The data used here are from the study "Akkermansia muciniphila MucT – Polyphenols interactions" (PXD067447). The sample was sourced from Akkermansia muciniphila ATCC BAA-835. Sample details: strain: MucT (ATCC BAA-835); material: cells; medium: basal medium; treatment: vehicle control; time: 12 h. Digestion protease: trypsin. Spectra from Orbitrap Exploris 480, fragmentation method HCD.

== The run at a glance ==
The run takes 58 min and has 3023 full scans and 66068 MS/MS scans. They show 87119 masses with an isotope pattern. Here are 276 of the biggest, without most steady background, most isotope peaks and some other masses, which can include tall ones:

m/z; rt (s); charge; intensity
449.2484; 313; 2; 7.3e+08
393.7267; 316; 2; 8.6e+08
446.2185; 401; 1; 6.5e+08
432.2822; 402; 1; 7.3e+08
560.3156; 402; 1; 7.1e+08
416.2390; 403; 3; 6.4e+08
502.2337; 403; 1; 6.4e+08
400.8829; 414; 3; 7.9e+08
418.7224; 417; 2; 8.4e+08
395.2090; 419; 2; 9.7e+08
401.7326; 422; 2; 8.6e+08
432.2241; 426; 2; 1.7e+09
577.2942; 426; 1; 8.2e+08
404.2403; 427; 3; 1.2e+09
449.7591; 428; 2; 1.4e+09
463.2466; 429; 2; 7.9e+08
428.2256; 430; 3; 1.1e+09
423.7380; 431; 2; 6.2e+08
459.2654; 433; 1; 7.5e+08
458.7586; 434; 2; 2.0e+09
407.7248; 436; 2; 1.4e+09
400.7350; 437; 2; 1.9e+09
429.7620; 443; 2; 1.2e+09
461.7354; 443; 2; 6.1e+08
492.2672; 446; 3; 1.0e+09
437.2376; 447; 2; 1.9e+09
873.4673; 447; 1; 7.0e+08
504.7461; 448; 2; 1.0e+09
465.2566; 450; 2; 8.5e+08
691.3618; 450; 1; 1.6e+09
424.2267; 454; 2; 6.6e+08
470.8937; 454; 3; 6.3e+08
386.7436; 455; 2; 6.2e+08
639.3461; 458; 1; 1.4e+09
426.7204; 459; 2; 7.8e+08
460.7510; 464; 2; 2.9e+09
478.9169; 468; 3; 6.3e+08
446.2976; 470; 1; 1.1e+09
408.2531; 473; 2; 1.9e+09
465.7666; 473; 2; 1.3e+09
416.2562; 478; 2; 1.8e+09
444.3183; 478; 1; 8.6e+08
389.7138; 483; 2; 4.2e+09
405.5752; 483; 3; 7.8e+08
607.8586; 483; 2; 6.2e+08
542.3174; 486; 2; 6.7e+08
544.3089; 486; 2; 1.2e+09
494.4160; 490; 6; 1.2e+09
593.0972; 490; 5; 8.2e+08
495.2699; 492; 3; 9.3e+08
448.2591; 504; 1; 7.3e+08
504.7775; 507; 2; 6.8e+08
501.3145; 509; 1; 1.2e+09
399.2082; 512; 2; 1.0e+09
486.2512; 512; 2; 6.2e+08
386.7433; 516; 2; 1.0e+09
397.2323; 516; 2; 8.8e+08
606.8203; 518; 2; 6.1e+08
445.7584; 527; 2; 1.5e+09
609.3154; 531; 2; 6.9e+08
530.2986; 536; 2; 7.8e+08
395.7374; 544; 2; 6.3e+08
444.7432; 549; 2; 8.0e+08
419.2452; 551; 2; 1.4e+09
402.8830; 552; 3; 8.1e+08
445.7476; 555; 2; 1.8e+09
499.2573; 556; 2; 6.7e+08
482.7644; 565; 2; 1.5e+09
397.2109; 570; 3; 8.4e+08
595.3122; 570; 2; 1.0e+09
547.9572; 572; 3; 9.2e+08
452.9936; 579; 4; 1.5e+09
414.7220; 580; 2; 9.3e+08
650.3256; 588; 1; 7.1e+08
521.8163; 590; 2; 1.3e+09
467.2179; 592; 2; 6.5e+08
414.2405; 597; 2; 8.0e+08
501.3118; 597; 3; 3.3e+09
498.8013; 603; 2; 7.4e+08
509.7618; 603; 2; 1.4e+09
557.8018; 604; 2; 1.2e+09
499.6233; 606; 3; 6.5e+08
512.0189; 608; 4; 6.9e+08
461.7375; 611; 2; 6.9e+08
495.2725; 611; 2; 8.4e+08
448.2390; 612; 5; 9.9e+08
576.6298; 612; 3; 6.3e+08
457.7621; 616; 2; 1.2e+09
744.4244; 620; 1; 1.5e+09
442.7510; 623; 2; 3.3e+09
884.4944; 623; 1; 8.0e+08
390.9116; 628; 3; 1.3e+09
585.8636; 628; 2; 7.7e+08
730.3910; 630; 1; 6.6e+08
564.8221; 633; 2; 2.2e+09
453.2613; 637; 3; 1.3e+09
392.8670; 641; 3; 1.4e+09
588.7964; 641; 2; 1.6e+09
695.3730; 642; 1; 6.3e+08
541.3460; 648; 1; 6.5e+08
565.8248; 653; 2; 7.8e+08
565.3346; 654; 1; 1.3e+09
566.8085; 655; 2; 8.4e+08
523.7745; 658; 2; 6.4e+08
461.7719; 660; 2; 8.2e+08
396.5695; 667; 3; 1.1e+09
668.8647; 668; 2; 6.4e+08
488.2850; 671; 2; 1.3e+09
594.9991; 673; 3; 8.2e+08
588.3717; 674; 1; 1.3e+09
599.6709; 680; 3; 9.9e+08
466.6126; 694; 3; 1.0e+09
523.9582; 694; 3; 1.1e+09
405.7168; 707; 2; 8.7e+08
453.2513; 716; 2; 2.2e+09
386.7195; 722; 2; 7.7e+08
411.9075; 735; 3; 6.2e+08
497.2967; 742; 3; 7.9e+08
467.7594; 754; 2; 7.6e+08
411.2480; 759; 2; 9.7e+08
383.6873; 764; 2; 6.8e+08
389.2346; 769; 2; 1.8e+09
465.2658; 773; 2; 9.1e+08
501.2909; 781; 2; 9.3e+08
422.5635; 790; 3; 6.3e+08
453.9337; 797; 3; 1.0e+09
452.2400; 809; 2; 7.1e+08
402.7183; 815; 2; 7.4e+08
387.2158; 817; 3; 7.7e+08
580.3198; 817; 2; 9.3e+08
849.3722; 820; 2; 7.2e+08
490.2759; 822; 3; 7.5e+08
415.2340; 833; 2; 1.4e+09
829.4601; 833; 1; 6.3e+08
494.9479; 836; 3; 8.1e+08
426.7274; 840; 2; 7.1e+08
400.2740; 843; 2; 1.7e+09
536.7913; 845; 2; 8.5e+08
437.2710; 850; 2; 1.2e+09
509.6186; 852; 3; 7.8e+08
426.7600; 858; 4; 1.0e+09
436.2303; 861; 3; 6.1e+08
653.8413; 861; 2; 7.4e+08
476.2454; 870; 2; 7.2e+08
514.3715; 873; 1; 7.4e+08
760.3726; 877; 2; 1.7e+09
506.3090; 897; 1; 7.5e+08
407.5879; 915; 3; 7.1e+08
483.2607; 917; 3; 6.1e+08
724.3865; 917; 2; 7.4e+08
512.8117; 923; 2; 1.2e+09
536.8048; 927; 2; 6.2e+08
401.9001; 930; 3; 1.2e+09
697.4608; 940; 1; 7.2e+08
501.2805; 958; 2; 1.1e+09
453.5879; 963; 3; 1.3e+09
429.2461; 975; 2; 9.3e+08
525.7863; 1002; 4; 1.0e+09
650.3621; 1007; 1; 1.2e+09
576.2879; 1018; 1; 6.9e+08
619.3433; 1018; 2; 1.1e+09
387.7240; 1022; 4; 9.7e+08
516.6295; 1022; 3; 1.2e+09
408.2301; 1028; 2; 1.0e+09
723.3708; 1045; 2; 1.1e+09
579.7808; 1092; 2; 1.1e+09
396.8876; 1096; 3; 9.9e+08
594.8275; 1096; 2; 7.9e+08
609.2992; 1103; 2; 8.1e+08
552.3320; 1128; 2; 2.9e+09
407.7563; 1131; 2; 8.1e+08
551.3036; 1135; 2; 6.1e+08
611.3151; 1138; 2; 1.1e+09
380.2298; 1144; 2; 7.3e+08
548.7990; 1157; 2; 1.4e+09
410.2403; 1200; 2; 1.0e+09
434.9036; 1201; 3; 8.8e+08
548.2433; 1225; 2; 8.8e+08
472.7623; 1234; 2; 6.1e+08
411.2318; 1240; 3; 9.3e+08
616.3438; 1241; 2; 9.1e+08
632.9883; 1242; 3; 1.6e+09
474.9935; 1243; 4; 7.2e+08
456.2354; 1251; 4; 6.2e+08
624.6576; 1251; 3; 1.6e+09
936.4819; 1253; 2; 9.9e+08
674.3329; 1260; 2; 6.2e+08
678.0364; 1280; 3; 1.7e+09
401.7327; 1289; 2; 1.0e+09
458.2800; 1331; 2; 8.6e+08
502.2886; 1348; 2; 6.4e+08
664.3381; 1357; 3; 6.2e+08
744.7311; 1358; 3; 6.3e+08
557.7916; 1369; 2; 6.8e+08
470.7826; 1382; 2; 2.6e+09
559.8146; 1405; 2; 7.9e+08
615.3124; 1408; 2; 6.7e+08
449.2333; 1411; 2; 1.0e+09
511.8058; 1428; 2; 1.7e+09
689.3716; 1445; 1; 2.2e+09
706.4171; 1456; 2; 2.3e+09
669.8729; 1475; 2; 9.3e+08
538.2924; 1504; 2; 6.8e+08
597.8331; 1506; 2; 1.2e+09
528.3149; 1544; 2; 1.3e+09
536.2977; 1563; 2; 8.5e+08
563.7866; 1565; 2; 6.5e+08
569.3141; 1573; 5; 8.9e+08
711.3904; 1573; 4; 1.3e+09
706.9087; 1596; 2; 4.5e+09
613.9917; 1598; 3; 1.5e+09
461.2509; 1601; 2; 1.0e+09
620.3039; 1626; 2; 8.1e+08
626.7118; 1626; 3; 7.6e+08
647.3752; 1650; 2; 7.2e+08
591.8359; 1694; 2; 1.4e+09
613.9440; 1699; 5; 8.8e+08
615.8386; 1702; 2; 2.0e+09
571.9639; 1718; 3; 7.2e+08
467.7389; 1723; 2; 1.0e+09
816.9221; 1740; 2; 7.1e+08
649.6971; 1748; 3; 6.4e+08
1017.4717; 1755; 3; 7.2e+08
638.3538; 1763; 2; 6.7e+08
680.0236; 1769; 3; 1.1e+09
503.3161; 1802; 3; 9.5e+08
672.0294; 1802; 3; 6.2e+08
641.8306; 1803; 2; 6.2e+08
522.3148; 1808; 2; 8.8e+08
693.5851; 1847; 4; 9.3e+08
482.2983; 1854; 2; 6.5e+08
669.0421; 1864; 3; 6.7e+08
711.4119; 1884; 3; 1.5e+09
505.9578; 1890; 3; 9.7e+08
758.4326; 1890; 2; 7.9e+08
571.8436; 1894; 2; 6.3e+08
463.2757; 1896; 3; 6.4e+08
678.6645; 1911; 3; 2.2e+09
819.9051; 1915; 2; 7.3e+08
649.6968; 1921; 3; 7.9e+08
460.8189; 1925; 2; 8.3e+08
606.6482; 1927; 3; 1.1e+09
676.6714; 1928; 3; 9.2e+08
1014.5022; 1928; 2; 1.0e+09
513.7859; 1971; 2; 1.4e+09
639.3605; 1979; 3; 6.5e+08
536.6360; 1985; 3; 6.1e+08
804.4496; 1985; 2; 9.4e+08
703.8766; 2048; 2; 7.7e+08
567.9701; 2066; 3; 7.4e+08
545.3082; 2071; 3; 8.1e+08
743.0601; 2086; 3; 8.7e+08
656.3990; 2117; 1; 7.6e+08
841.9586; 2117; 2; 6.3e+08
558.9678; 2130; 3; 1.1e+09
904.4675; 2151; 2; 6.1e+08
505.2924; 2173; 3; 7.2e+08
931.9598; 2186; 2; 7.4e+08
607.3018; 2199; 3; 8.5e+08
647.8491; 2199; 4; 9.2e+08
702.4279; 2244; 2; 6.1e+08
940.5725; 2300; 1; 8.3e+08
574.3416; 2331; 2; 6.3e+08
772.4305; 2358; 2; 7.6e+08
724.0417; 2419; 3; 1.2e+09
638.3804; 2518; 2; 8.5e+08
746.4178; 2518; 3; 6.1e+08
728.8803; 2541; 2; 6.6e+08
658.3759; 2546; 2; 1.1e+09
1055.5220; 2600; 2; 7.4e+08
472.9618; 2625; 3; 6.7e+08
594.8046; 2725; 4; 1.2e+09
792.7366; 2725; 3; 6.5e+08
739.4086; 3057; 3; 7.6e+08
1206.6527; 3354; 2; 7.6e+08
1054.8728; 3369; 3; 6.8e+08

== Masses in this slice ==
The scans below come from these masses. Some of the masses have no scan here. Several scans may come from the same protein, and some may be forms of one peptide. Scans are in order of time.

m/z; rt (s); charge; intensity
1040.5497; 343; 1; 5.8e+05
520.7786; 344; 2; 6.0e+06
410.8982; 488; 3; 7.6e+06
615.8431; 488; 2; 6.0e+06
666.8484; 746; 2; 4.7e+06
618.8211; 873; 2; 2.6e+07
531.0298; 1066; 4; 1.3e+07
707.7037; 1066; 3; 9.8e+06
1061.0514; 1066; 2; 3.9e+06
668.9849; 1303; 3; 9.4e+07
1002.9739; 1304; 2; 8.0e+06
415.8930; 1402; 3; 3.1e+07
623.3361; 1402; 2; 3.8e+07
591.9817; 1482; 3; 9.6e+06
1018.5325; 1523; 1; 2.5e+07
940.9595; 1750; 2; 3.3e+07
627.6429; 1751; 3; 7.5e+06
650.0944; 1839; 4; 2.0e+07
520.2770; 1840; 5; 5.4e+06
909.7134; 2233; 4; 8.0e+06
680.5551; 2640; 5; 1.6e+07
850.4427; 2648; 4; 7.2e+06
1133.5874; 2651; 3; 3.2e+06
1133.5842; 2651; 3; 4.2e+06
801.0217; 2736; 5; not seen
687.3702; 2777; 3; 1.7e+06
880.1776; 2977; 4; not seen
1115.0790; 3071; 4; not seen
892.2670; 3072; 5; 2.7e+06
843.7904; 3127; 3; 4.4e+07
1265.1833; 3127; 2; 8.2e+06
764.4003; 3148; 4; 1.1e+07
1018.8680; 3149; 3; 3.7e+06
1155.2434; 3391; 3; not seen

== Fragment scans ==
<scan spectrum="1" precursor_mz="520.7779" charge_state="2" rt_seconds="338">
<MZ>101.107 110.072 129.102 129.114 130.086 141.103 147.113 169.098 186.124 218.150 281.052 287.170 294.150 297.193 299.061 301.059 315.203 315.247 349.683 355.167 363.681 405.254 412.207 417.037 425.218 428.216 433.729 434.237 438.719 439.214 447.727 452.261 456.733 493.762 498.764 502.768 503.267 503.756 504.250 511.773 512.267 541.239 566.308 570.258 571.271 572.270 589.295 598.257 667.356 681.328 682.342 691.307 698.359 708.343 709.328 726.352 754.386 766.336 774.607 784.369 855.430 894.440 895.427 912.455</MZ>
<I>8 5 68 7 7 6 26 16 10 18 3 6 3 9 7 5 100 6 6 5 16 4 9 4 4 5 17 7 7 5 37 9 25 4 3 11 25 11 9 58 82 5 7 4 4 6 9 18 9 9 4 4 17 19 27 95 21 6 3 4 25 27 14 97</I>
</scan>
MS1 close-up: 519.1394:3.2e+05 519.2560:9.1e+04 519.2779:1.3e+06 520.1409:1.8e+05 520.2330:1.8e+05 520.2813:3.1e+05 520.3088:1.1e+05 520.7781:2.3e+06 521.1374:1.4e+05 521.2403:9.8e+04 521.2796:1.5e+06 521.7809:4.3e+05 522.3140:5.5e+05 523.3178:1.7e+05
Best match: KGTSTNHPAK, probability 99%
Fragment assignments:
101.11  a1
110.07  immonium H
129.10  y1-H2O
130.09  y1-NH3
147.11  y1
169.10  b2-NH3
186.12  b2
218.15  y2
287.17  b3
297.19  y3-H2O
315.20  y3
355.17  b7-NH3++
363.68  b7++
412.21  b8++
428.22  y8++
438.72  b9-H2O++
439.21  b9-NH3++
447.73  b9++
452.26  y4
456.73  y9++
511.77  precursor-H2O++
512.27  precursor-NH3++
566.31  y5
572.27  b6-NH3
589.30  b6
667.36  y6
698.36  a7
708.34  b7-H2O
709.33  b7-NH3
726.35  b7
754.39  y7
855.43  y8
894.44  b9
895.43  y9-NH3
912.46  y9

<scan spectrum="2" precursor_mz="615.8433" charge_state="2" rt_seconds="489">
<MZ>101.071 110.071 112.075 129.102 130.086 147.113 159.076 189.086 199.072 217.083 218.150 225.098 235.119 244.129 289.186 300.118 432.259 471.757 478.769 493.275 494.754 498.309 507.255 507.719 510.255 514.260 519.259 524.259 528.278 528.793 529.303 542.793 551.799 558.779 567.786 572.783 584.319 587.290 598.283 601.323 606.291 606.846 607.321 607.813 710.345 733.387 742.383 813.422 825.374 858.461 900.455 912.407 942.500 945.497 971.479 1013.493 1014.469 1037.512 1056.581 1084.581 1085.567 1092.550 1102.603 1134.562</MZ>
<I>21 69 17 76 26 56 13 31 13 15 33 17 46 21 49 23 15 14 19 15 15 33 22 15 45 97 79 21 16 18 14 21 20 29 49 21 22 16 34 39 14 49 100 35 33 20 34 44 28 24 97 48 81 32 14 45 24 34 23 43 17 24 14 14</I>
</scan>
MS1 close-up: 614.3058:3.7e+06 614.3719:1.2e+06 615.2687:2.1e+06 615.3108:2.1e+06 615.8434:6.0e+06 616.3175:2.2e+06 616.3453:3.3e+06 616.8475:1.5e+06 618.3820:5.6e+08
Best match: LRLDKNSDAAK, probability 90%
Fragment assignments:
129.10  y1-H2O
130.09  y1-NH3
147.11  y1
218.15  y2
289.19  y3
471.76  b8++
498.31  b4
542.79  b10++
606.85  precursor-H2O++
607.32  precursor-NH3++
733.39  y7
942.50  b8
1056.58  a10
1084.58  b10

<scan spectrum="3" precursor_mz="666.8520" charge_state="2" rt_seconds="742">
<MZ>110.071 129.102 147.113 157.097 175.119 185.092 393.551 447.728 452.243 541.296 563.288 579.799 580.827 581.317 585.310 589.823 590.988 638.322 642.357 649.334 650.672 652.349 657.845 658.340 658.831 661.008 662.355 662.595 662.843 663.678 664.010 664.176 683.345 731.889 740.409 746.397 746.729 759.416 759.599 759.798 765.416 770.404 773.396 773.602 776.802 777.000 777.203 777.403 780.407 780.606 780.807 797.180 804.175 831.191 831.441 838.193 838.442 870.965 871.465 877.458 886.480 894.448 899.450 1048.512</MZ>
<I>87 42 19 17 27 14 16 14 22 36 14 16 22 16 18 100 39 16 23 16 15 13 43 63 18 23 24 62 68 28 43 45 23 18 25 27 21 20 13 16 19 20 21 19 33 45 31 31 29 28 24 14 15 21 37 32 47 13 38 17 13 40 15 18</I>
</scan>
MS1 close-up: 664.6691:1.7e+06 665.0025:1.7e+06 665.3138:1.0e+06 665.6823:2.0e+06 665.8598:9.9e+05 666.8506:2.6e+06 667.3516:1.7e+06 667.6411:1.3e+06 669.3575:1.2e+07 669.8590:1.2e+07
Best match: GDRAKLEEC[Propionamide]LK, probability 40%; or something unlisted, probability 60%
Fragment assignments:
129.10  y1-H2O
147.11  y1
563.29  y4
580.83  y9++
657.85  precursor-H2O++
658.34  precursor-NH3++
770.40  b7
871.47  a8
899.45  b8

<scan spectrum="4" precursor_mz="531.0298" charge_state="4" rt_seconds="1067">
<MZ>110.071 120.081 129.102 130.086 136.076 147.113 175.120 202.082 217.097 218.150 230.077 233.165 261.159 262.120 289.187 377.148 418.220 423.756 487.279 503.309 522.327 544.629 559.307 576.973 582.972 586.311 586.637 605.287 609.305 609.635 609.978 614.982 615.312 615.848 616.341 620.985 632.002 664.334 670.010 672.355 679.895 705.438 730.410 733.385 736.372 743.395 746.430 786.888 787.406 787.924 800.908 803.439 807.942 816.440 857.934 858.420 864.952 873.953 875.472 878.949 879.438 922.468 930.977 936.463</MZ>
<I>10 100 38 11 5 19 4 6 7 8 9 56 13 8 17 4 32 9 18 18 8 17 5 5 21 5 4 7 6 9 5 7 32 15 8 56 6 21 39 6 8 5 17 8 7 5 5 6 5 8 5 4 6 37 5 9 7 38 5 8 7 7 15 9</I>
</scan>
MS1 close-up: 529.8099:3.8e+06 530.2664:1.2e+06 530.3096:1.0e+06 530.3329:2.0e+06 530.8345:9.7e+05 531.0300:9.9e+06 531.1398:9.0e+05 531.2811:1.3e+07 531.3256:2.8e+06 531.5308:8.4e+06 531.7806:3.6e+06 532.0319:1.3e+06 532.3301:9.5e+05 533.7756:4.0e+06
Relative to scan 2, the neutral mass is about 890.42 Da heavier. Recurring here: that scan's y1, y2, y3 and y7.
Best match: LFNDGDTKLRLDKNSDAAK, probability 99%
Fragment assignments:
120.08  immonium F
129.10  y1-H2O
130.09  y1-NH3
147.11  y1
202.08  NS internal
218.15  y2
230.08  ND internal
233.17  a2
261.16  b2
262.12  FN internal
289.19  y3
377.15  FND internal
487.28  y13+++
544.63  y15+++
559.31  y10++
582.97  y16+++
605.29  y6
615.85  y11++
620.99  y17+++
670.01  y18+++
679.90  y12++
730.41  y13++
733.39  y7
787.92  y14++
816.44  y15++
864.95  y16-H2O++
873.95  y16++
922.47  y17-NH3++
930.98  y17++

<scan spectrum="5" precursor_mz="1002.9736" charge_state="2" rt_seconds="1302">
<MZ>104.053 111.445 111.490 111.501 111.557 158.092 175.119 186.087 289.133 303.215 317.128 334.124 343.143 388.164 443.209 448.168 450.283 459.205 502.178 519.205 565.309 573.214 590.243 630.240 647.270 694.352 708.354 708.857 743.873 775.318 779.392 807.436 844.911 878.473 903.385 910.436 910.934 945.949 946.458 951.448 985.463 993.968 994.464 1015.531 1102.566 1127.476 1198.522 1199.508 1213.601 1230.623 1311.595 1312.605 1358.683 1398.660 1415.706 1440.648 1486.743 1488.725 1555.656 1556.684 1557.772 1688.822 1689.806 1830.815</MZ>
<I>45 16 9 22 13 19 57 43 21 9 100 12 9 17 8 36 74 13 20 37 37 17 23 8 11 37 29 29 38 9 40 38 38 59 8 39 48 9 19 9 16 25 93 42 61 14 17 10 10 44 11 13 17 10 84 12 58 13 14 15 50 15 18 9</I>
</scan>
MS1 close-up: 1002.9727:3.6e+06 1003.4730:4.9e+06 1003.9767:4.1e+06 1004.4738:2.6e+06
Best match: NAMMAAGQQSHALEDFKR, probability 99%
Fragment assignments:
104.05  immonium M
158.09  a2
175.12  y1
186.09  b2
289.13  a3
303.22  y2
317.13  b3
334.12  AMM internal
448.17  b4
450.28  y3
502.18  b5-NH3
519.21  b5
565.31  y4
573.21  b6-NH3
590.24  b6
630.24  b7-NH3
647.27  b7
694.35  y5
708.35  y12++
708.86  y12++ 13C
743.87  y13++
775.32  b8
779.39  y14++
807.44  y6
844.91  y15++
878.47  y7
903.39  b9
910.44  y16++
910.93  y16++ 13C
945.95  y17++
946.46  y17++ 13C
993.97  precursor-H2O++
994.46  precursor-NH3++
1015.53  y8
1102.57  y9
1127.48  b11
1213.60  y10-NH3
1230.62  y10
1311.60  b13
1312.61  b13 13C
1358.68  y11
1415.71  y12
1440.65  b14
1486.74  y13
1555.66  b15
1557.77  y14
1688.82  y15
1830.82  b17

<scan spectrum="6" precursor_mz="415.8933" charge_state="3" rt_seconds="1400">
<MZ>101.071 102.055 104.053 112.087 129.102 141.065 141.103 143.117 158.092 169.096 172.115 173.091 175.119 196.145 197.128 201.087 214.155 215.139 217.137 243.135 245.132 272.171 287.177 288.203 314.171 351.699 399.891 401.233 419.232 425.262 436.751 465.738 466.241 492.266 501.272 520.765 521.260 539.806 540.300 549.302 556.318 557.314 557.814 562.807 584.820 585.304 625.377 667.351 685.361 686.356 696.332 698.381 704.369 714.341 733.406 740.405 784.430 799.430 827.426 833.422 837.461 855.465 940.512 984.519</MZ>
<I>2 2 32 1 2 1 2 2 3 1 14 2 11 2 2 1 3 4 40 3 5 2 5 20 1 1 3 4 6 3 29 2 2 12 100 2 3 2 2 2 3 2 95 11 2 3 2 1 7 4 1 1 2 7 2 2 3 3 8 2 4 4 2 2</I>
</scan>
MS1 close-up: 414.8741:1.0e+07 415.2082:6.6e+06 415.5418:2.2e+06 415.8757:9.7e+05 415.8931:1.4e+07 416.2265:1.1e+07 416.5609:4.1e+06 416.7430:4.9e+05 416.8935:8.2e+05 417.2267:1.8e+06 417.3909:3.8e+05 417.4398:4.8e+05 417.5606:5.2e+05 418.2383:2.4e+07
Best match: MLEAVEREIR, probability 99%
Fragment assignments:
102.06  immonium E
104.05  immonium M
112.09  immonium R-NH3
158.09  y1-NH3
173.09  EA-CO internal
175.12  y1
201.09  EA internal
215.14  LE-CO internal
217.14  a2
243.14  LE internal
245.13  b2
287.18  y4++
288.20  y2
314.17  LEA internal
351.70  y5++
401.23  y6++
436.75  y7++
492.27  y8-H2O++
501.27  y8++
549.30  y9-NH3++
556.32  y4-NH3
557.81  y9++
685.36  y5-NH3
784.43  y6-NH3
855.47  y7-NH3
984.52  y8-NH3

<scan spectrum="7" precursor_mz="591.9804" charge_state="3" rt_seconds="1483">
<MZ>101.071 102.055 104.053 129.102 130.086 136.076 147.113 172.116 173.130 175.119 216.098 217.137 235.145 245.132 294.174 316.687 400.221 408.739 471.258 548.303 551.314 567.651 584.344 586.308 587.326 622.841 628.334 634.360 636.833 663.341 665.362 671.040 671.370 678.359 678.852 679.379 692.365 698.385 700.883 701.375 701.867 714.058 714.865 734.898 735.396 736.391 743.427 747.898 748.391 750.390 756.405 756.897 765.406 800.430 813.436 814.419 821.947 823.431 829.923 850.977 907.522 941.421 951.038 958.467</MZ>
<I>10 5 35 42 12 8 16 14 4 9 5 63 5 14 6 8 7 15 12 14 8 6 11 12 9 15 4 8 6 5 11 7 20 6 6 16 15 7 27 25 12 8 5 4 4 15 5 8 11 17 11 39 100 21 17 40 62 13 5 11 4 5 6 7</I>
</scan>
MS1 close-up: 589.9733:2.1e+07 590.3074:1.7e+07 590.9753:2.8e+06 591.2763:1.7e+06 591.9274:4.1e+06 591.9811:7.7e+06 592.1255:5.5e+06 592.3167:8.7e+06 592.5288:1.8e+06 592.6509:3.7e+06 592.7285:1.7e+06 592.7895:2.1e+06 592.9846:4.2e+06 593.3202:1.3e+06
Relative to scan 6, this peptide measures about 528.26 Da heavier. Recurring here: that scan's b2. Moved by the same mass, divided by the ion's charge: that scan's y4++ to 551.31 (y9++ here), y6++ to 665.36 (y11++ here), y7++ to 700.88 (y12++ here), y8++ to 765.41 (y13++ here), y9++ to 821.95 (y14++ here).
Best match: MLEAVEREIRSNAQK, probability 99%
Fragment assignments:
101.07  immonium Q
102.06  immonium E
104.05  immonium M
129.10  y1-H2O
130.09  y1-NH3
147.11  y1
217.14  a2
245.13  b2
400.22  y7-NH3++
408.74  y7++
548.30  y14+++
551.31  y9++
586.31  precursor-NH3+++
665.36  y11++
692.37  y12-NH3++
700.88  y12++
714.87  b12++
750.39  b13++
756.41  y13-H2O++
756.90  y13-NH3++
765.41  y13++
813.44  y14-NH3++
814.42  b14++
821.95  y14++
958.47  b8

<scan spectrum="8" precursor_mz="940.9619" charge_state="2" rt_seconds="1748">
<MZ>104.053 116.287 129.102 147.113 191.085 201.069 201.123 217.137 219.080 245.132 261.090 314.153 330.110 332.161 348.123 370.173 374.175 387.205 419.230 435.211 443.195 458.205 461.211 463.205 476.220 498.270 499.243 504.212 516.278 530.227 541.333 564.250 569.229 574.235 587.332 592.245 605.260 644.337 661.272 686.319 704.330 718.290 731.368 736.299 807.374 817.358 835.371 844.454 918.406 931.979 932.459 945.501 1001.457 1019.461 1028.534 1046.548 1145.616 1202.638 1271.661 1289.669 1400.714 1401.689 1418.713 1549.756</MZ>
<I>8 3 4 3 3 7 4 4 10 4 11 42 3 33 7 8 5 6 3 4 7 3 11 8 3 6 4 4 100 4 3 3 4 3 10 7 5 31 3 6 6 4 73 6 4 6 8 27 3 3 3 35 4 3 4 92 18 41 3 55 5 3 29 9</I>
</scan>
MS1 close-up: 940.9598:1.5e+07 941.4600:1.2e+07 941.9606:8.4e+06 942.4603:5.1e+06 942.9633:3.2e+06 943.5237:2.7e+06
Best match: MSLMESGVTTISGAPSGQK, probability 99%
Fragment assignments:
104.05  immonium M
129.10  y1-H2O
147.11  y1
191.09  a2
201.07  b2-H2O
201.12  SL internal
217.14  LM-CO internal
219.08  b2
245.13  LM internal
261.09  ME internal
314.15  b3-H2O
330.11  MES-H2O internal
332.16  b3
348.12  MES internal
370.17  PSGQ internal
374.18  LME internal
419.23  y4
435.21  a4
463.21  b4
498.27  y5-H2O
516.28  y5
564.25  a5
574.24  b5-H2O
592.25  b5
644.34  y7
661.27  b6-H2O
718.29  b7-H2O
731.37  y8
736.30  b7
807.37  a8
817.36  b8-H2O
835.37  b8
844.45  y9
918.41  b9-H2O
945.50  y10
1019.46  b10-H2O
1028.53  y11-H2O
1046.55  y11
1145.62  y12
1202.64  y13
1271.66  y14-H2O
1289.67  y14
1400.71  y15-H2O
1401.69  y15-NH3
1418.71  y15
1549.76  y16

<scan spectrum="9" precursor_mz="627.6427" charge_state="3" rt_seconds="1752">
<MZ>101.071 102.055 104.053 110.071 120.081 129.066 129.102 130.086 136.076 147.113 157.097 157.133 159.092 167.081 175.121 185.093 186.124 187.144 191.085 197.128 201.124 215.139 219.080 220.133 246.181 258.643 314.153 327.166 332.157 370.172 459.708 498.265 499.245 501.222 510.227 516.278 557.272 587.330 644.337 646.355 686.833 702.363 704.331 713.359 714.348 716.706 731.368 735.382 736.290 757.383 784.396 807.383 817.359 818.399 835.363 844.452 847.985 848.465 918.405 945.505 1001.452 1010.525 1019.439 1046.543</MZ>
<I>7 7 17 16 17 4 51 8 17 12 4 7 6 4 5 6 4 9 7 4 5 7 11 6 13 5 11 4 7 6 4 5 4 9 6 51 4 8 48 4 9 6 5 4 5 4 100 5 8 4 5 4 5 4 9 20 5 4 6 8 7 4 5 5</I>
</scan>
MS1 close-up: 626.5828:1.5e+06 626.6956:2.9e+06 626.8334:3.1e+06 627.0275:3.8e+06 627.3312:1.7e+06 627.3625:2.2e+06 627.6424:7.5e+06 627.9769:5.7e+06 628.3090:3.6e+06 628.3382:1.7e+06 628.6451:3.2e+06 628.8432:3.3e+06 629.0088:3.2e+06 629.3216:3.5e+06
The same neutral mass as scan 8, in a different charge state and at about the same time. Shared peaks include scan 8's b8, y1, y5, y7, y8, y9, y10 and y11.
Best match: MSLMESGVTTISGAPSGQK, probability 99%
Fragment assignments:
101.07  immonium Q
102.06  immonium E
104.05  immonium M
129.07  GA internal
129.10  y1-H2O
130.09  y1-NH3
147.11  y1
157.10  GV internal
167.08  PS-H2O internal
185.09  PS internal
187.14  TI-CO internal
191.09  a2
197.13  TI-H2O internal
201.12  SL internal
215.14  TI internal
219.08  b2
258.64  y5++
314.15  b3-H2O
370.17  PSGQ internal
498.27  y5-H2O
499.25  y5-NH3
516.28  y5
644.34  y7
713.36  y8-H2O
714.35  y8-NH3
731.37  y8
817.36  b8-H2O
835.36  b8
844.45  y9
918.41  b9-H2O
945.51  y10
1046.54  y11

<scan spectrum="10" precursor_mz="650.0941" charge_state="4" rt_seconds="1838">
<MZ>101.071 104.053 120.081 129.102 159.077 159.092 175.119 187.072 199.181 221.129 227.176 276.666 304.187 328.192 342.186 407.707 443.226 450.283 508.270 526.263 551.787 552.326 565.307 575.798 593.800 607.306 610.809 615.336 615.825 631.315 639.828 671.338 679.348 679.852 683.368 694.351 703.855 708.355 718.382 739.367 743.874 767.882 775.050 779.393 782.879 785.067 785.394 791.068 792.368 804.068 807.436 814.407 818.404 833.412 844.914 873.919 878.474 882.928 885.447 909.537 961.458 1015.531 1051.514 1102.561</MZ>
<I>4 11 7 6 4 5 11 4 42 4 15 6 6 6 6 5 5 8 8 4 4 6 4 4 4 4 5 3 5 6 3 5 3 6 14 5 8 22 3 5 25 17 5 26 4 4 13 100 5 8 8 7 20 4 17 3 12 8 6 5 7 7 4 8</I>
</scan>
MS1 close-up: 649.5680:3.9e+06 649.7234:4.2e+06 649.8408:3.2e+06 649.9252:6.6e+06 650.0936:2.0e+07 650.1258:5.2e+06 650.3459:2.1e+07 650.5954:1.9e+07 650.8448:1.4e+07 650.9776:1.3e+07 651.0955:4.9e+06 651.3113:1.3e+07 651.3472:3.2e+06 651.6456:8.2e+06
Relative to scan 5, this peptide measures about 592.41 Da heavier. Shared peaks include scan 5's y6, y7, y8, y9, y12++, y13++, y14++ and y15++. Moved by the same mass: scan 5's b3 to 909.54 (b8 here).
Best match: LLPLRNAMMAAGQQSHALEDFKR, probability 99%
Fragment assignments:
101.07  immonium Q
104.05  immonium M
120.08  immonium F
175.12  y1
199.18  a2
227.18  b2
342.19  RNA internal
450.28  y3
508.27  y8++
551.79  y9++
552.33  PLRNA internal
565.31  y4
607.31  y10-NH3++
671.34  y11-NH3++
683.37  PLRNAM internal
694.35  y5
708.36  y12++
743.87  y13++
779.39  y14++
791.07  y21+++
807.44  y6
844.91  y15++
878.47  y7
909.54  b8
1015.53  y8
1102.56  y9

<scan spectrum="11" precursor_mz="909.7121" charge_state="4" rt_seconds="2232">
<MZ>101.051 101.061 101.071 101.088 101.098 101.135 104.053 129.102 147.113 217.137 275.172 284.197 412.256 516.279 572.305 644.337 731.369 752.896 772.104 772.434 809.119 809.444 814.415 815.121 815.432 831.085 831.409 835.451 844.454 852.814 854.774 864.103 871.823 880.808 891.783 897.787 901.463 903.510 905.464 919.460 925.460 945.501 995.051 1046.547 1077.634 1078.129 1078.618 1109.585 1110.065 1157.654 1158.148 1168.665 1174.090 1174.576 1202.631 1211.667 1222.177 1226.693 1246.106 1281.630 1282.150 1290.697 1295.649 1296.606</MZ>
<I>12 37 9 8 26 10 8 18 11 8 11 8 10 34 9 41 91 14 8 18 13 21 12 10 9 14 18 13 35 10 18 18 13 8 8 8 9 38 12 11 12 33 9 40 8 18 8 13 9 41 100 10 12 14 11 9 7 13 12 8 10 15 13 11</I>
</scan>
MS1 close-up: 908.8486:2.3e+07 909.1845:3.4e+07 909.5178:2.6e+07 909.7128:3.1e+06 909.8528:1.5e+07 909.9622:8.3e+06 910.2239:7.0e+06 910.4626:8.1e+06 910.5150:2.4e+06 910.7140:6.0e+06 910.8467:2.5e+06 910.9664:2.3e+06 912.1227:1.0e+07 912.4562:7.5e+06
Compared with scan 8, the neutral mass is about 1754.91 Da heavier. Recurring here: scan 8's y1, y5, y7, y8, y9, y10, y11 and y13.
Best match: MLEAVEREIRSNAQKMSLMESGVTTISGAPSGQK, probability 90%
Fragment assignments:
101.07  immonium Q
104.05  immonium M
129.10  y1-H2O
147.11  y1
217.14  a2
275.17  y2
516.28  y5
644.34  y7
731.37  y8
814.42  b14++
831.09  b22+++
844.45  y9
864.10  b23+++
897.79  b24+++
905.46  precursor-NH3++++
945.50  y10
1046.55  y11
1174.09  b20++
1202.63  y13
1246.11  b22++
1295.65  b23++

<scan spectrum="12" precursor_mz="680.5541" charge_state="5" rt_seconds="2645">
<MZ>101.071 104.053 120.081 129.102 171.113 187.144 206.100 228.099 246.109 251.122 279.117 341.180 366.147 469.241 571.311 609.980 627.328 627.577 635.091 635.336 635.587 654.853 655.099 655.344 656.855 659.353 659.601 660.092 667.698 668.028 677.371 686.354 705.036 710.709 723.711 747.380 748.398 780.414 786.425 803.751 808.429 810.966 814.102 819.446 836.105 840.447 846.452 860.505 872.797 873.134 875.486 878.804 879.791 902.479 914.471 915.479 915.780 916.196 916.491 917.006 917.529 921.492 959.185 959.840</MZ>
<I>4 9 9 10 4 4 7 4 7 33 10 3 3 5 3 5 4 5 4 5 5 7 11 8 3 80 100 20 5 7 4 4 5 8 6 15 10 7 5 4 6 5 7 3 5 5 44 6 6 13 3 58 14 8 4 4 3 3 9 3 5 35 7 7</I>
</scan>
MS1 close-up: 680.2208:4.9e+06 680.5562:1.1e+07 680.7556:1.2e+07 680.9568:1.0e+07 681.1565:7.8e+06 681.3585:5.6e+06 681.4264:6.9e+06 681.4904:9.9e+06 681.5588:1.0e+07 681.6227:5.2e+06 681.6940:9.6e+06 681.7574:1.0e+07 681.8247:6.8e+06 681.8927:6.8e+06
Best match: MFSGTLGAPPTVAILDNLSRELARDSDRHMK, probability 90%
Fragment assignments:
104.05  immonium M
120.08  immonium F
129.10  y1-H2O
228.10  SGT-H2O internal
246.11  SGT internal
251.12  a2
279.12  b2
366.15  b3
571.31  y4
609.98  y15+++
723.71  y18+++
747.38  y19+++
780.41  y20+++
814.10  y21+++
846.45  y22+++
878.80  y23+++
902.48  y24+++
914.47  y15++
921.49  y25+++
959.19  y26+++

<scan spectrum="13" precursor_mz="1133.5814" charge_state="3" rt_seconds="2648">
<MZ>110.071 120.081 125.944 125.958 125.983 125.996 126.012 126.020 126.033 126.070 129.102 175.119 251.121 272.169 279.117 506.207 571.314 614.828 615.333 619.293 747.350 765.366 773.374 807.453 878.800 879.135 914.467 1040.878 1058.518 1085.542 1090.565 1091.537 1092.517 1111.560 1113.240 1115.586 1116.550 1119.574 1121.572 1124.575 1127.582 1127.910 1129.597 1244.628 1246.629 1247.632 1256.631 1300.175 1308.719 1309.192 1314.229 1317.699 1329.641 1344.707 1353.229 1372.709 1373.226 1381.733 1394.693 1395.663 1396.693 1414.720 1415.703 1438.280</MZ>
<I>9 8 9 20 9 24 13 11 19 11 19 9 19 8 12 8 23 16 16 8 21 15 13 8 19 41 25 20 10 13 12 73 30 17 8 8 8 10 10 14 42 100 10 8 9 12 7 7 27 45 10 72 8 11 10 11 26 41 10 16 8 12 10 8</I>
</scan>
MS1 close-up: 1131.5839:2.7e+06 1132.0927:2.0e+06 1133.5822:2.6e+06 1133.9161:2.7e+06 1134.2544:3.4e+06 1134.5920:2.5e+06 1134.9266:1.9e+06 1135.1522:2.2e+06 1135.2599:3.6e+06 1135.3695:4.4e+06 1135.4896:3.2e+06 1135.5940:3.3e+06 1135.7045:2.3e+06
The same neutral mass as scan 12, at another charge and at about the same time. The peaks in common include that scan's b2, y4 and y15++.
Best match: MFSGTLGAPPTVAILDNLSRELARDSDRHMK, probability 90%
Fragment assignments:
110.07  immonium H
120.08  immonium F
129.10  y1-H2O
251.12  a2
279.12  b2
506.21  b5-H2O
571.31  y4
619.29  b6-H2O
747.35  b8-H2O
765.37  b8
773.37  y6
914.47  y15++
1040.88  y29+++
1127.58  precursor-H2O+++
1127.91  precursor-NH3+++
1309.19  y23-NH3++
1317.70  y23++
1344.71  y24-NH3++
1353.23  y24++
1372.71  y25-H2O++
1373.23  y25-NH3++
1381.73  y25++
1414.72  b27++
1438.28  y26++

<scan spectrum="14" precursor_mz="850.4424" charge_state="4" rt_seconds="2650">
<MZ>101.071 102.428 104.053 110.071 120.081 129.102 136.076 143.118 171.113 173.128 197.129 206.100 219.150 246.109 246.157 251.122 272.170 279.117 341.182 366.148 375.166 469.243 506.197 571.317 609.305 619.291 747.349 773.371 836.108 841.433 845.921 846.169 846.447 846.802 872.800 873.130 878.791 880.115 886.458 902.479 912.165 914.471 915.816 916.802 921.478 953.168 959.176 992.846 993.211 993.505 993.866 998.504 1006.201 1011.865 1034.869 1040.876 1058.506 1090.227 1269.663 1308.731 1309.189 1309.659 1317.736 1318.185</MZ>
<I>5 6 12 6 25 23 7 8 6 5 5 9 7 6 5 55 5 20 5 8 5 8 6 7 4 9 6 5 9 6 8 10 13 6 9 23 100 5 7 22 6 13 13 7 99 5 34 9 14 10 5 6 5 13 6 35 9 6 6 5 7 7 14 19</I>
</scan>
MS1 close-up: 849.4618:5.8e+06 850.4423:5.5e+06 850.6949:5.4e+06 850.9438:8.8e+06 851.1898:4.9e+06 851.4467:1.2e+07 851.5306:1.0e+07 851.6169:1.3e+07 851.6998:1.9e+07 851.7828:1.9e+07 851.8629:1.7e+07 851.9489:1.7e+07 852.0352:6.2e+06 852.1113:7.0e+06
Same neutral mass as scan 12, in a different charge state and at about the same time. The peaks in common include that scan's b3, y4, y15++, y22+++, y23+++, y24+++, y25+++ and y26+++.
Best match: MFSGTLGAPPTVAILDNLSRELARDSDRHMK, probability 90%
Fragment assignments:
104.05  immonium M
110.07  immonium H
120.08  immonium F
129.10  y1-H2O
143.12  LG-CO internal
171.11  LG internal
246.11  SGT internal
251.12  a2
279.12  b2
366.15  b3
506.20  b5-H2O
571.32  y4
619.29  b6-H2O
747.35  b8-H2O
773.37  y6
845.92  precursor-H2O++++
846.17  precursor-NH3++++
846.45  y22+++
878.79  y23+++
902.48  y24+++
914.47  y15++
921.48  y25+++
959.18  y26+++
992.85  y27+++
1011.87  y28+++
1040.88  y29+++
1309.19  y23-NH3++

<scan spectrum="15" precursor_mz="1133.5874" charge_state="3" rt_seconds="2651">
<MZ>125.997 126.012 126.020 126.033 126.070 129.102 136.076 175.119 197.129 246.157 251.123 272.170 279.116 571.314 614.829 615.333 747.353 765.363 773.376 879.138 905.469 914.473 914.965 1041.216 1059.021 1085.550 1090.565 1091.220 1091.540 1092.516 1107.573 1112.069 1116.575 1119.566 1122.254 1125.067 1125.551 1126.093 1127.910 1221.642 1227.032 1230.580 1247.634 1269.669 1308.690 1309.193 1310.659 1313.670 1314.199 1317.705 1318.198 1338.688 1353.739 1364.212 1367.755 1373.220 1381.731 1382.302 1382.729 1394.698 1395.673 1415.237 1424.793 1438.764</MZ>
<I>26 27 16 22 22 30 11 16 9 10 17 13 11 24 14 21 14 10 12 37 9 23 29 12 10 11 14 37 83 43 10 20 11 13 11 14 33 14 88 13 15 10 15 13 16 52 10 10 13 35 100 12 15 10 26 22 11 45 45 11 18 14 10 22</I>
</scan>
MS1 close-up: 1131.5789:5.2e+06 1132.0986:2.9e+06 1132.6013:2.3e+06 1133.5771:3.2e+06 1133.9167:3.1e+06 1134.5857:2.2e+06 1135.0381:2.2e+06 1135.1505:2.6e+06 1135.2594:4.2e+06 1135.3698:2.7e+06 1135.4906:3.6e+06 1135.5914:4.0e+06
Same neutral mass as scan 14, at another charge and at about the same time. Recurring here: that scan's b2, y4, y6 and y15++.
Best match: MFSGTLGAPPTVAILDNLSRELARDSDRHMK, probability 60%; or something unlisted, probability 40%
Fragment assignments:
129.10  y1-H2O
251.12  a2
279.12  b2
571.31  y4
747.35  b8-H2O
765.36  b8
773.38  y6
905.47  y15-H2O++
914.47  y15++
1112.07  y19-NH3++
1127.91  precursor-NH3+++
1308.69  y23-H2O++
1309.19  y23-NH3++
1313.67  b25++
1317.71  y23++
1318.20  y23++ 13C
1373.22  y25-NH3++
1381.73  y25++
1438.76  b15-H2O

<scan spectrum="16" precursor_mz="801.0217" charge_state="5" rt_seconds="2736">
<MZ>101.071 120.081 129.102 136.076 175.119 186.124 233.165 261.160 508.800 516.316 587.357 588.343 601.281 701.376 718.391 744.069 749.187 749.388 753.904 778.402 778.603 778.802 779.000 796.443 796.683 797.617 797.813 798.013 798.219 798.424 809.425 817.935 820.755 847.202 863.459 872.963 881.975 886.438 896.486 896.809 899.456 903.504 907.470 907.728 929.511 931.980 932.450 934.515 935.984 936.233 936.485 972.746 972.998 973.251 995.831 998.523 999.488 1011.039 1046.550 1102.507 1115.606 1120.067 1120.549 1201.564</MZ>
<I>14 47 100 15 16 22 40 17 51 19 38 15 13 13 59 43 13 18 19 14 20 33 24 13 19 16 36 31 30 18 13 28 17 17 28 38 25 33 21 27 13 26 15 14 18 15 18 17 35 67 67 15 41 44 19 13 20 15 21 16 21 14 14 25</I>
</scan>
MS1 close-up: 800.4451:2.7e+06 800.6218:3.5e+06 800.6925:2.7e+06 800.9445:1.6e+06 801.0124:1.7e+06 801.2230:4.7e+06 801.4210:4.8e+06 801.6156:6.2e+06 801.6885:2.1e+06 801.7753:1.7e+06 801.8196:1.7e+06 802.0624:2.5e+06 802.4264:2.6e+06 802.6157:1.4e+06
Best match: IFDNQHEFAVLVKDDPELQKQFVEDLGKMAVIER, probability 90%
Fragment assignments:
101.07  immonium Q
120.08  immonium F
175.12  y1
186.12  GK internal
233.17  a2
261.16  b2
508.80  y9++
516.32  y4
587.36  y5
601.28  b10++
701.38  y6-NH3
718.39  y6
744.07  y19+++
753.90  y13++
778.40  y33^5
778.60  y33^5 13C
778.80  y33^5 13C2
779.00  y33^5 13C3
797.62  precursor-NH3^5
797.81  precursor-NH3^5 13C
798.01  precursor-NH3^5 13C2
798.22  precursor-NH3^5 13C3
809.43  y14-NH3++
817.94  y14++
820.76  y21+++
863.46  y22+++
872.96  y15-H2O++
881.98  y15++
886.44  b15++
896.49  y23+++
903.50  y8
995.83  b25+++
999.49  b17++
1102.51  b9
1115.61  y19++
1120.07  b19++
1201.56  b10

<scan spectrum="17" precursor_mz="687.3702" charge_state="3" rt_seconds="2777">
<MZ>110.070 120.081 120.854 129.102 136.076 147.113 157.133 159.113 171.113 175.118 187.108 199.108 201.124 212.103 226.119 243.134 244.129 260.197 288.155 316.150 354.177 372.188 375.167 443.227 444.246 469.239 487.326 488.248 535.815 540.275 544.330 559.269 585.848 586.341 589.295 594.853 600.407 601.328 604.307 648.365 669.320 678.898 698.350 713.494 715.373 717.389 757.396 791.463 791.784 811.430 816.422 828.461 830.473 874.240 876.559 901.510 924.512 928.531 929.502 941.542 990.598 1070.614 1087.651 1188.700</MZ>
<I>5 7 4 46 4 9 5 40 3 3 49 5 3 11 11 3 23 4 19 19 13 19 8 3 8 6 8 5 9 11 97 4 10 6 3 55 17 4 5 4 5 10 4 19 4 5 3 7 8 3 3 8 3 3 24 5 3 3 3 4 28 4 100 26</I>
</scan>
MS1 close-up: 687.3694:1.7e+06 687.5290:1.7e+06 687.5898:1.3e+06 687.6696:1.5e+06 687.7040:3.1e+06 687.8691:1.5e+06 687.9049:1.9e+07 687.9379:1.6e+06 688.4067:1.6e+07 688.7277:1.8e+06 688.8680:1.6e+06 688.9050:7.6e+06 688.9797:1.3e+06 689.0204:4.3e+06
Best match: MFSGTLGAPPTVAILDNLSR, probability 90%
Fragment assignments:
120.08  immonium F
175.12  y1
604.31  y5
648.37  y12++
717.39  y6
830.47  y7
901.51  y8
Likely co-fragmented peptide: SVTPNYLLNLLK [z=2] - y1 147.11, b2 187.11, y2 260.20, b3 288.16, y4 487.33, y5 600.41, y6 713.49, y7 876.56, y8 990.60, y9 1087.65, y10 1188.70

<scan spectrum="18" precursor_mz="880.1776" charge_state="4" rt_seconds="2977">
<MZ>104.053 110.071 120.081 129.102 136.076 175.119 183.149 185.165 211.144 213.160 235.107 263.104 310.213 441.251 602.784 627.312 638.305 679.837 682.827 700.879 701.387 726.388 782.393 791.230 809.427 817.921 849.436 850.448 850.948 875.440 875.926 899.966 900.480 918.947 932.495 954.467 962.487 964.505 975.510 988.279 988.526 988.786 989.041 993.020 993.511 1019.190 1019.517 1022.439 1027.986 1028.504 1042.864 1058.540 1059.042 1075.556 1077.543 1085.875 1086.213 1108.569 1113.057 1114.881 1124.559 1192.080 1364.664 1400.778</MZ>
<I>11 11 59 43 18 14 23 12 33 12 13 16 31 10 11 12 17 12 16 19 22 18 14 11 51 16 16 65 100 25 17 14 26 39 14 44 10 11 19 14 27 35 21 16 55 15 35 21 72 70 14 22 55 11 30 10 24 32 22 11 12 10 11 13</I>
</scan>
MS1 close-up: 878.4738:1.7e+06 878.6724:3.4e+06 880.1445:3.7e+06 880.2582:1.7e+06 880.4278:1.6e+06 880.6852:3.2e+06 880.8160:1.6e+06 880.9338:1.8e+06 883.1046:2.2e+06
Best match: DFSTGRAESAISAAVFASDAYISQGQEALARGDR, probability 90%
Fragment assignments:
120.08  immonium F
136.08  immonium Y
175.12  y1
235.11  a2
263.10  b2
602.78  b12-H2O++
638.31  b13-H2O++
682.83  b14++
700.88  y13++
701.39  y13++ 13C
782.39  y14++
817.92  y15++
875.44  y16++
875.93  precursor-NH3++++
918.95  y17++
954.47  y18++
1022.44  b10
1027.99  y19++
1077.54  y20++
1085.88  y32+++
1086.21  y32+++ 13C
1113.06  y21++
1192.08  y23++
1364.66  b14

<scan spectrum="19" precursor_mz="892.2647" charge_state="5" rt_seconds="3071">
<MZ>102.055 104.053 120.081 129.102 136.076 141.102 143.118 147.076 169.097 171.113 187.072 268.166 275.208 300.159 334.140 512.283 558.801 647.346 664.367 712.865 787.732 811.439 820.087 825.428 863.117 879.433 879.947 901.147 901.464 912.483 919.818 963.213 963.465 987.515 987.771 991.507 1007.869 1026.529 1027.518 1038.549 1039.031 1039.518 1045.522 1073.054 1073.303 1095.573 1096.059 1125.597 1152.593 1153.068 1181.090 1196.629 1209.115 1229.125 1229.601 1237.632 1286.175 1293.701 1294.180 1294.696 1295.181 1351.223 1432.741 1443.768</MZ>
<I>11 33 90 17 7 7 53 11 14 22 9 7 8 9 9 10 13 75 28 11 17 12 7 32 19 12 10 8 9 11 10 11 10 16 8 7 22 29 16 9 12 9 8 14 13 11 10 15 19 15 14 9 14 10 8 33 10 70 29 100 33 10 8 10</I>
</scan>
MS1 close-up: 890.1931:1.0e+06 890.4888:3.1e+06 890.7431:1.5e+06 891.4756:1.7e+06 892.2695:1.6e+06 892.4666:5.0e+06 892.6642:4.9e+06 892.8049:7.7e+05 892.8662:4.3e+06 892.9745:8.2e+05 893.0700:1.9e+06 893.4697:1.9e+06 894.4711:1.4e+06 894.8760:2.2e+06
Best match: AVNNLVDSHHYVDALERLNEALLIGEFMPAVNTFPYEKK, probability 90%
Fragment assignments:
102.06  immonium E
104.05  immonium M
120.08  immonium F
129.10  y1-H2O
136.08  immonium Y
141.10  PA-CO internal
143.12  a2
169.10  PA internal
171.11  b2
187.07  DA internal
268.17  PAV internal
275.21  y2
300.16  DAL internal
334.14  GEF internal
512.28  b5
647.35  y11++
664.37  y5
712.87  y12++
787.73  b21+++
811.44  y6
825.43  b22+++
863.12  b23+++
879.43  y15++
912.48  y7
919.82  b25+++
1026.53  y8
1125.60  y9
1181.09  b21++
1196.63  y10
1229.13  b22-NH3++
1237.63  b22++
1293.70  y11
1294.18  b23++
1294.70  y11 13C

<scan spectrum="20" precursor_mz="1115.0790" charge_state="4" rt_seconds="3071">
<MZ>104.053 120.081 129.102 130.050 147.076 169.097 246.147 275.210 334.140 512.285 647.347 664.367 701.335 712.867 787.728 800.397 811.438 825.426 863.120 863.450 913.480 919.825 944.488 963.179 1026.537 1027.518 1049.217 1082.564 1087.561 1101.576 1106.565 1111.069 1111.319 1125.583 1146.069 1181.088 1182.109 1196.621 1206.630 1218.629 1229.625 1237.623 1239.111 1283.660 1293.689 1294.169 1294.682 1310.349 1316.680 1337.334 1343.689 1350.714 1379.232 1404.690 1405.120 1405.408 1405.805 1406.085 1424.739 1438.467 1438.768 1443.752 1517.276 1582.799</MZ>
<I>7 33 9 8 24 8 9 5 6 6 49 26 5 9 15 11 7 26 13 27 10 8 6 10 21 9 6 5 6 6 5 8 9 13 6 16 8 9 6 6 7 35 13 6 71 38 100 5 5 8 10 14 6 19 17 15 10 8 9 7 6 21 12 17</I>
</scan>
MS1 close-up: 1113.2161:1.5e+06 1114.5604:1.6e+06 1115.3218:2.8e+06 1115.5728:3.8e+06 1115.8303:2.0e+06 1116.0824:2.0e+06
Same neutral mass as scan 19, at another charge and at about the same time. The peaks in common include scan 19's y5, y6, y8, y9, y10, y11, y11++ and y12++.
Best match: AVNNLVDSHHYVDALERLNEALLIGEFMPAVNTFPYEKK, probability 90%
Fragment assignments:
104.05  immonium M
120.08  immonium F
129.10  y1-H2O
169.10  PA internal
275.21  y2
334.14  GEF internal
512.29  b5
647.35  y11++
664.37  y5
712.87  y12++
787.73  b21+++
811.44  y6
825.43  b22+++
863.12  b23+++
863.45  b23+++ 13C
919.83  b25+++
1026.54  y8
1125.58  y9
1181.09  b21++
1196.62  y10
1237.62  b22++
1293.69  y11
1294.17  b23++
1294.68  y11 13C
1350.71  b24++
1379.23  b25++
1424.74  y12
1443.75  b26++
1517.28  b27++
1582.80  b28++

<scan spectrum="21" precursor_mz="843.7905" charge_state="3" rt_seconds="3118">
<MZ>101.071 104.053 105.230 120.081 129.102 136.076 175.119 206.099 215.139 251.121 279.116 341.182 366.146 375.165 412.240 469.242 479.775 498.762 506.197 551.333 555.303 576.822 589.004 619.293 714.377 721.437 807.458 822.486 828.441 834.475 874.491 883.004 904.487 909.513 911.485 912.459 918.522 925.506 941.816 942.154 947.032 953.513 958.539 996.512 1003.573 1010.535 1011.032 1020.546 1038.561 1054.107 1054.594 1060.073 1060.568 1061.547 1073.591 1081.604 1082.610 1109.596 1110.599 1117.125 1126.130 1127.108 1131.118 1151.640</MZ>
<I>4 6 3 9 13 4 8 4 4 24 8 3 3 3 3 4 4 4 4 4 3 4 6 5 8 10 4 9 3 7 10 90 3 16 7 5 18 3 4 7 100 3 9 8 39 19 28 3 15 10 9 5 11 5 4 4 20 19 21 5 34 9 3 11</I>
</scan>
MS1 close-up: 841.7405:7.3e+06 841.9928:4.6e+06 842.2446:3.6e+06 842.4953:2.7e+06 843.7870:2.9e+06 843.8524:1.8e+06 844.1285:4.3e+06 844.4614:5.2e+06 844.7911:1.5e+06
Against scan 13, this peptide measures about 869.37 Da lighter. Shared peaks include scan 13's b2. Moved by the same mass, divided by the ion's charge: that scan's y15++ to 479.78 (y8++ here), y23++ to 883.00 (y16++ here), y24++ to 918.52 (y17++ here), y25++ to 947.03 (y18++ here), y26++ to 1003.57 (y19++ here).
Best match: MFSGTLGAPPTVAILDNLSRELAR, probability 90%
Fragment assignments:
104.05  immonium M
120.08  immonium F
175.12  y1
215.14  TL internal
251.12  a2
279.12  b2
366.15  b3
479.78  y8++
619.29  b6-H2O
834.48  y15++
874.49  y16-NH3++
883.00  y16++
909.51  y17-H2O++
918.52  y17++
947.03  y18++
958.54  y8
1003.57  y19++
1054.11  y20++
1082.61  y21++
1117.13  y22-H2O++
1126.13  y22++

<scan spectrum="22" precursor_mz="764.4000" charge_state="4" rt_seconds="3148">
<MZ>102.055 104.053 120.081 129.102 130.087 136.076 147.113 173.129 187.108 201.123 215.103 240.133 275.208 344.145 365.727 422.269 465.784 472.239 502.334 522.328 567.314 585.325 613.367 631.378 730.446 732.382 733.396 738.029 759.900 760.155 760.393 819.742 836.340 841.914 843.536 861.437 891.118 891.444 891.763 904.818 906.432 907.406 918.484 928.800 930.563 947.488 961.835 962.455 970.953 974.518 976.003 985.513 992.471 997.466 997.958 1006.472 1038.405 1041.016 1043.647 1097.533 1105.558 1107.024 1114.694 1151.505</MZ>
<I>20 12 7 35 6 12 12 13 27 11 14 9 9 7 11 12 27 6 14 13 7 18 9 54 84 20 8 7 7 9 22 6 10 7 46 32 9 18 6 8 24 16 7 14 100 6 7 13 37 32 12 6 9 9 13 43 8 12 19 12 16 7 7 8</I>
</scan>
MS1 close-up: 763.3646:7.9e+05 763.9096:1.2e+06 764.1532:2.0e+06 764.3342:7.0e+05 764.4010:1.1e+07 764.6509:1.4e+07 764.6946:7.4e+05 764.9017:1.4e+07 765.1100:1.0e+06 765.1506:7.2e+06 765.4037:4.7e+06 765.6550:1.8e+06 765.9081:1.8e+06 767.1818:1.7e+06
Best match: DVEKLFELMNGKDYEEALSLVENLKK, probability 99%
Fragment assignments:
102.06  immonium E
104.05  immonium M
120.08  immonium F
129.10  y1-H2O
130.09  y1-NH3
136.08  immonium Y
147.11  y1
173.13  LS-CO internal
187.11  a2
201.12  LS internal
215.10  b2
275.21  y2
344.15  b3
365.73  y6++
422.27  y7++
465.78  y8++
472.24  b4
502.33  y4
522.33  y9++
567.31  b5-H2O
585.33  b5
613.37  y5-H2O
631.38  y5
730.45  y6
738.03  b19+++
759.90  precursor-H2O++++
760.16  precursor-H2O++++ 13C
841.91  b14++
843.54  y7
861.44  b7
906.43  b15++
918.48  y16++
930.56  y8
947.49  y24+++
970.95  b16++
974.52  b8
997.47  b17-H2O++
997.96  b17-NH3++
1006.47  b17++
1043.65  y9
1097.53  b19-H2O++
1105.56  b9
1114.69  y10

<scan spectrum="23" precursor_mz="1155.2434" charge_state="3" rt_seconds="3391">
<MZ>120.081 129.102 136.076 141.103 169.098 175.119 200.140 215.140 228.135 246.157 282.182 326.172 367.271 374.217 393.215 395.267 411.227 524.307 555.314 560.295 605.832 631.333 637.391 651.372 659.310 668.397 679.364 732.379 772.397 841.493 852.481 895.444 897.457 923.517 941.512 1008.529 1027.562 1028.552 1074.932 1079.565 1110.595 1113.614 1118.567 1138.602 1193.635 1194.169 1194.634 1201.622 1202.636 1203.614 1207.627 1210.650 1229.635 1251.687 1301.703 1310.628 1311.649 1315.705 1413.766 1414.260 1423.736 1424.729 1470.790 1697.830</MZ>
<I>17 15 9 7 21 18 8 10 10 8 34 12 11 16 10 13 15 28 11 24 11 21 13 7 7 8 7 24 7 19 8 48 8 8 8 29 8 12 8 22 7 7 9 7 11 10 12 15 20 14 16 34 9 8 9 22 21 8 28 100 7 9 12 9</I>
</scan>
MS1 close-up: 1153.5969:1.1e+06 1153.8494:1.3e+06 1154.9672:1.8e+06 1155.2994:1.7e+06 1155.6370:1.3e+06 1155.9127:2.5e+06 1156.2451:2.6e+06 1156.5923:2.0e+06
Best match: QVVDLLTTASSNPLDGGVSDALCQAIYTAWQAR, probability 99%
Fragment assignments:
136.08  immonium Y
175.12  y1
200.14  a2
228.14  b2
246.16  y2
326.17  PLD internal
374.22  y3
555.31  b5
560.30  y4
631.33  y5
651.37  b6-NH3
668.40  b6
732.38  y6
852.48  b8-H2O
895.44  y7
923.52  b9-H2O
1008.53  y8
1028.55  b10
1079.57  y9
1207.63  y10
1229.64  b12
1310.63  y11
1423.74  y12
1424.73  y12 13C

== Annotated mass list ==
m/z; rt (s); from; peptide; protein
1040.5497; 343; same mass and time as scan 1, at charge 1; KGTSTNHPAK; Tetratricopeptide repeat protein (B2UQR2)
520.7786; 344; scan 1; KGTSTNHPAK; Tetratricopeptide repeat protein (B2UQR2)
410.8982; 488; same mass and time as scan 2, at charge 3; LRLDKNSDAAK; Tetratricopeptide repeat protein (B2UQR2)
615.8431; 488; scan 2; LRLDKNSDAAK; Tetratricopeptide repeat protein (B2UQR2)
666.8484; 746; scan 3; GDRAKLEEC[Propionamide]LK (only a guess); Tetratricopeptide repeat protein (B2UQR2), if the peptide is right
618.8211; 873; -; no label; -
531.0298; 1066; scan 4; LFNDGDTKLRLDKNSDAAK; Tetratricopeptide repeat protein (B2UQR2)
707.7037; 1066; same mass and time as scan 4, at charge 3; LFNDGDTKLRLDKNSDAAK; Tetratricopeptide repeat protein (B2UQR2)
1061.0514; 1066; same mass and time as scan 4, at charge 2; LFNDGDTKLRLDKNSDAAK; Tetratricopeptide repeat protein (B2UQR2)
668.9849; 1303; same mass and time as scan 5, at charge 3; NAMMAAGQQSHALEDFKR; Tetratricopeptide repeat protein (B2UQR2)
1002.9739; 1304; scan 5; NAMMAAGQQSHALEDFKR; Tetratricopeptide repeat protein (B2UQR2)
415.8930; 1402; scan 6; MLEAVEREIR; Tetratricopeptide repeat protein (B2UQR2)
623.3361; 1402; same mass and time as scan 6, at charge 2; MLEAVEREIR; Tetratricopeptide repeat protein (B2UQR2)
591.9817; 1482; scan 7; MLEAVEREIRSNAQK; Tetratricopeptide repeat protein (B2UQR2)
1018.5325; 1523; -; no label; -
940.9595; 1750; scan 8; MSLMESGVTTISGAPSGQK; Tetratricopeptide repeat protein (B2UQR2)
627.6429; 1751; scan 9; MSLMESGVTTISGAPSGQK; Tetratricopeptide repeat protein (B2UQR2)
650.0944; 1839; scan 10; LLPLRNAMMAAGQQSHALEDFKR; Tetratricopeptide repeat protein (B2UQR2)
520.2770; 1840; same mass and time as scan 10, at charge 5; LLPLRNAMMAAGQQSHALEDFKR; Tetratricopeptide repeat protein (B2UQR2)
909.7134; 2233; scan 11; MLEAVEREIRSNAQKMSLMESGVTTISGAPSGQK; Tetratricopeptide repeat protein (B2UQR2)
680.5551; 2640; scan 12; MFSGTLGAPPTVAILDNLSRELARDSDRHMK; Tetratricopeptide repeat protein (B2UQR2)
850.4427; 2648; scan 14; MFSGTLGAPPTVAILDNLSRELARDSDRHMK; Tetratricopeptide repeat protein (B2UQR2)
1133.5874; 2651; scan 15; MFSGTLGAPPTVAILDNLSRELARDSDRHMK (uncertain); Tetratricopeptide repeat protein (B2UQR2), if the peptide is right
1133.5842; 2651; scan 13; MFSGTLGAPPTVAILDNLSRELARDSDRHMK; Tetratricopeptide repeat protein (B2UQR2)
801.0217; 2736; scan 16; IFDNQHEFAVLVKDDPELQKQFVEDLGKMAVIER; Tetratricopeptide repeat protein (B2UQR2)
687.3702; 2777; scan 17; MFSGTLGAPPTVAILDNLSR; Tetratricopeptide repeat protein (B2UQR2)
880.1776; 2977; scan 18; DFSTGRAESAISAAVFASDAYISQGQEALARGDR; Tetratricopeptide repeat protein (B2UQR2)
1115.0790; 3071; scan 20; AVNNLVDSHHYVDALERLNEALLIGEFMPAVNTFPYEKK; Tetratricopeptide repeat protein (B2UQR2)
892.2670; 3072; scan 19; AVNNLVDSHHYVDALERLNEALLIGEFMPAVNTFPYEKK; Tetratricopeptide repeat protein (B2UQR2)
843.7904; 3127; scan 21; MFSGTLGAPPTVAILDNLSRELAR; Tetratricopeptide repeat protein (B2UQR2)
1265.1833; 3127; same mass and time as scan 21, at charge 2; MFSGTLGAPPTVAILDNLSRELAR; Tetratricopeptide repeat protein (B2UQR2)
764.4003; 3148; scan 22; DVEKLFELMNGKDYEEALSLVENLKK; Tetratricopeptide repeat protein (B2UQR2)
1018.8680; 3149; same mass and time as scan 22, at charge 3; DVEKLFELMNGKDYEEALSLVENLKK; Tetratricopeptide repeat protein (B2UQR2)
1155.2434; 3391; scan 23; QVVDLLTTASSNPLDGGVSDALCQAIYTAWQAR; Tetratricopeptide repeat protein (B2UQR2)

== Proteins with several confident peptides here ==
- Scans 1, 2, 4, 5, 6, 7, 8, 9, 10, 11, 12, 13, 14, 16, 17, 18, 19, 20, 21, 22 and 23: 17 peptides of Tetratricopeptide repeat protein (Amuc_0965, B2UQR2). These scans cover residues 127-159, 168-201, 205-214, 277-365, 374-399, 403-436, 456-478 and 488-521 of its 624 residues. Scans 3 and 15 may belong here too.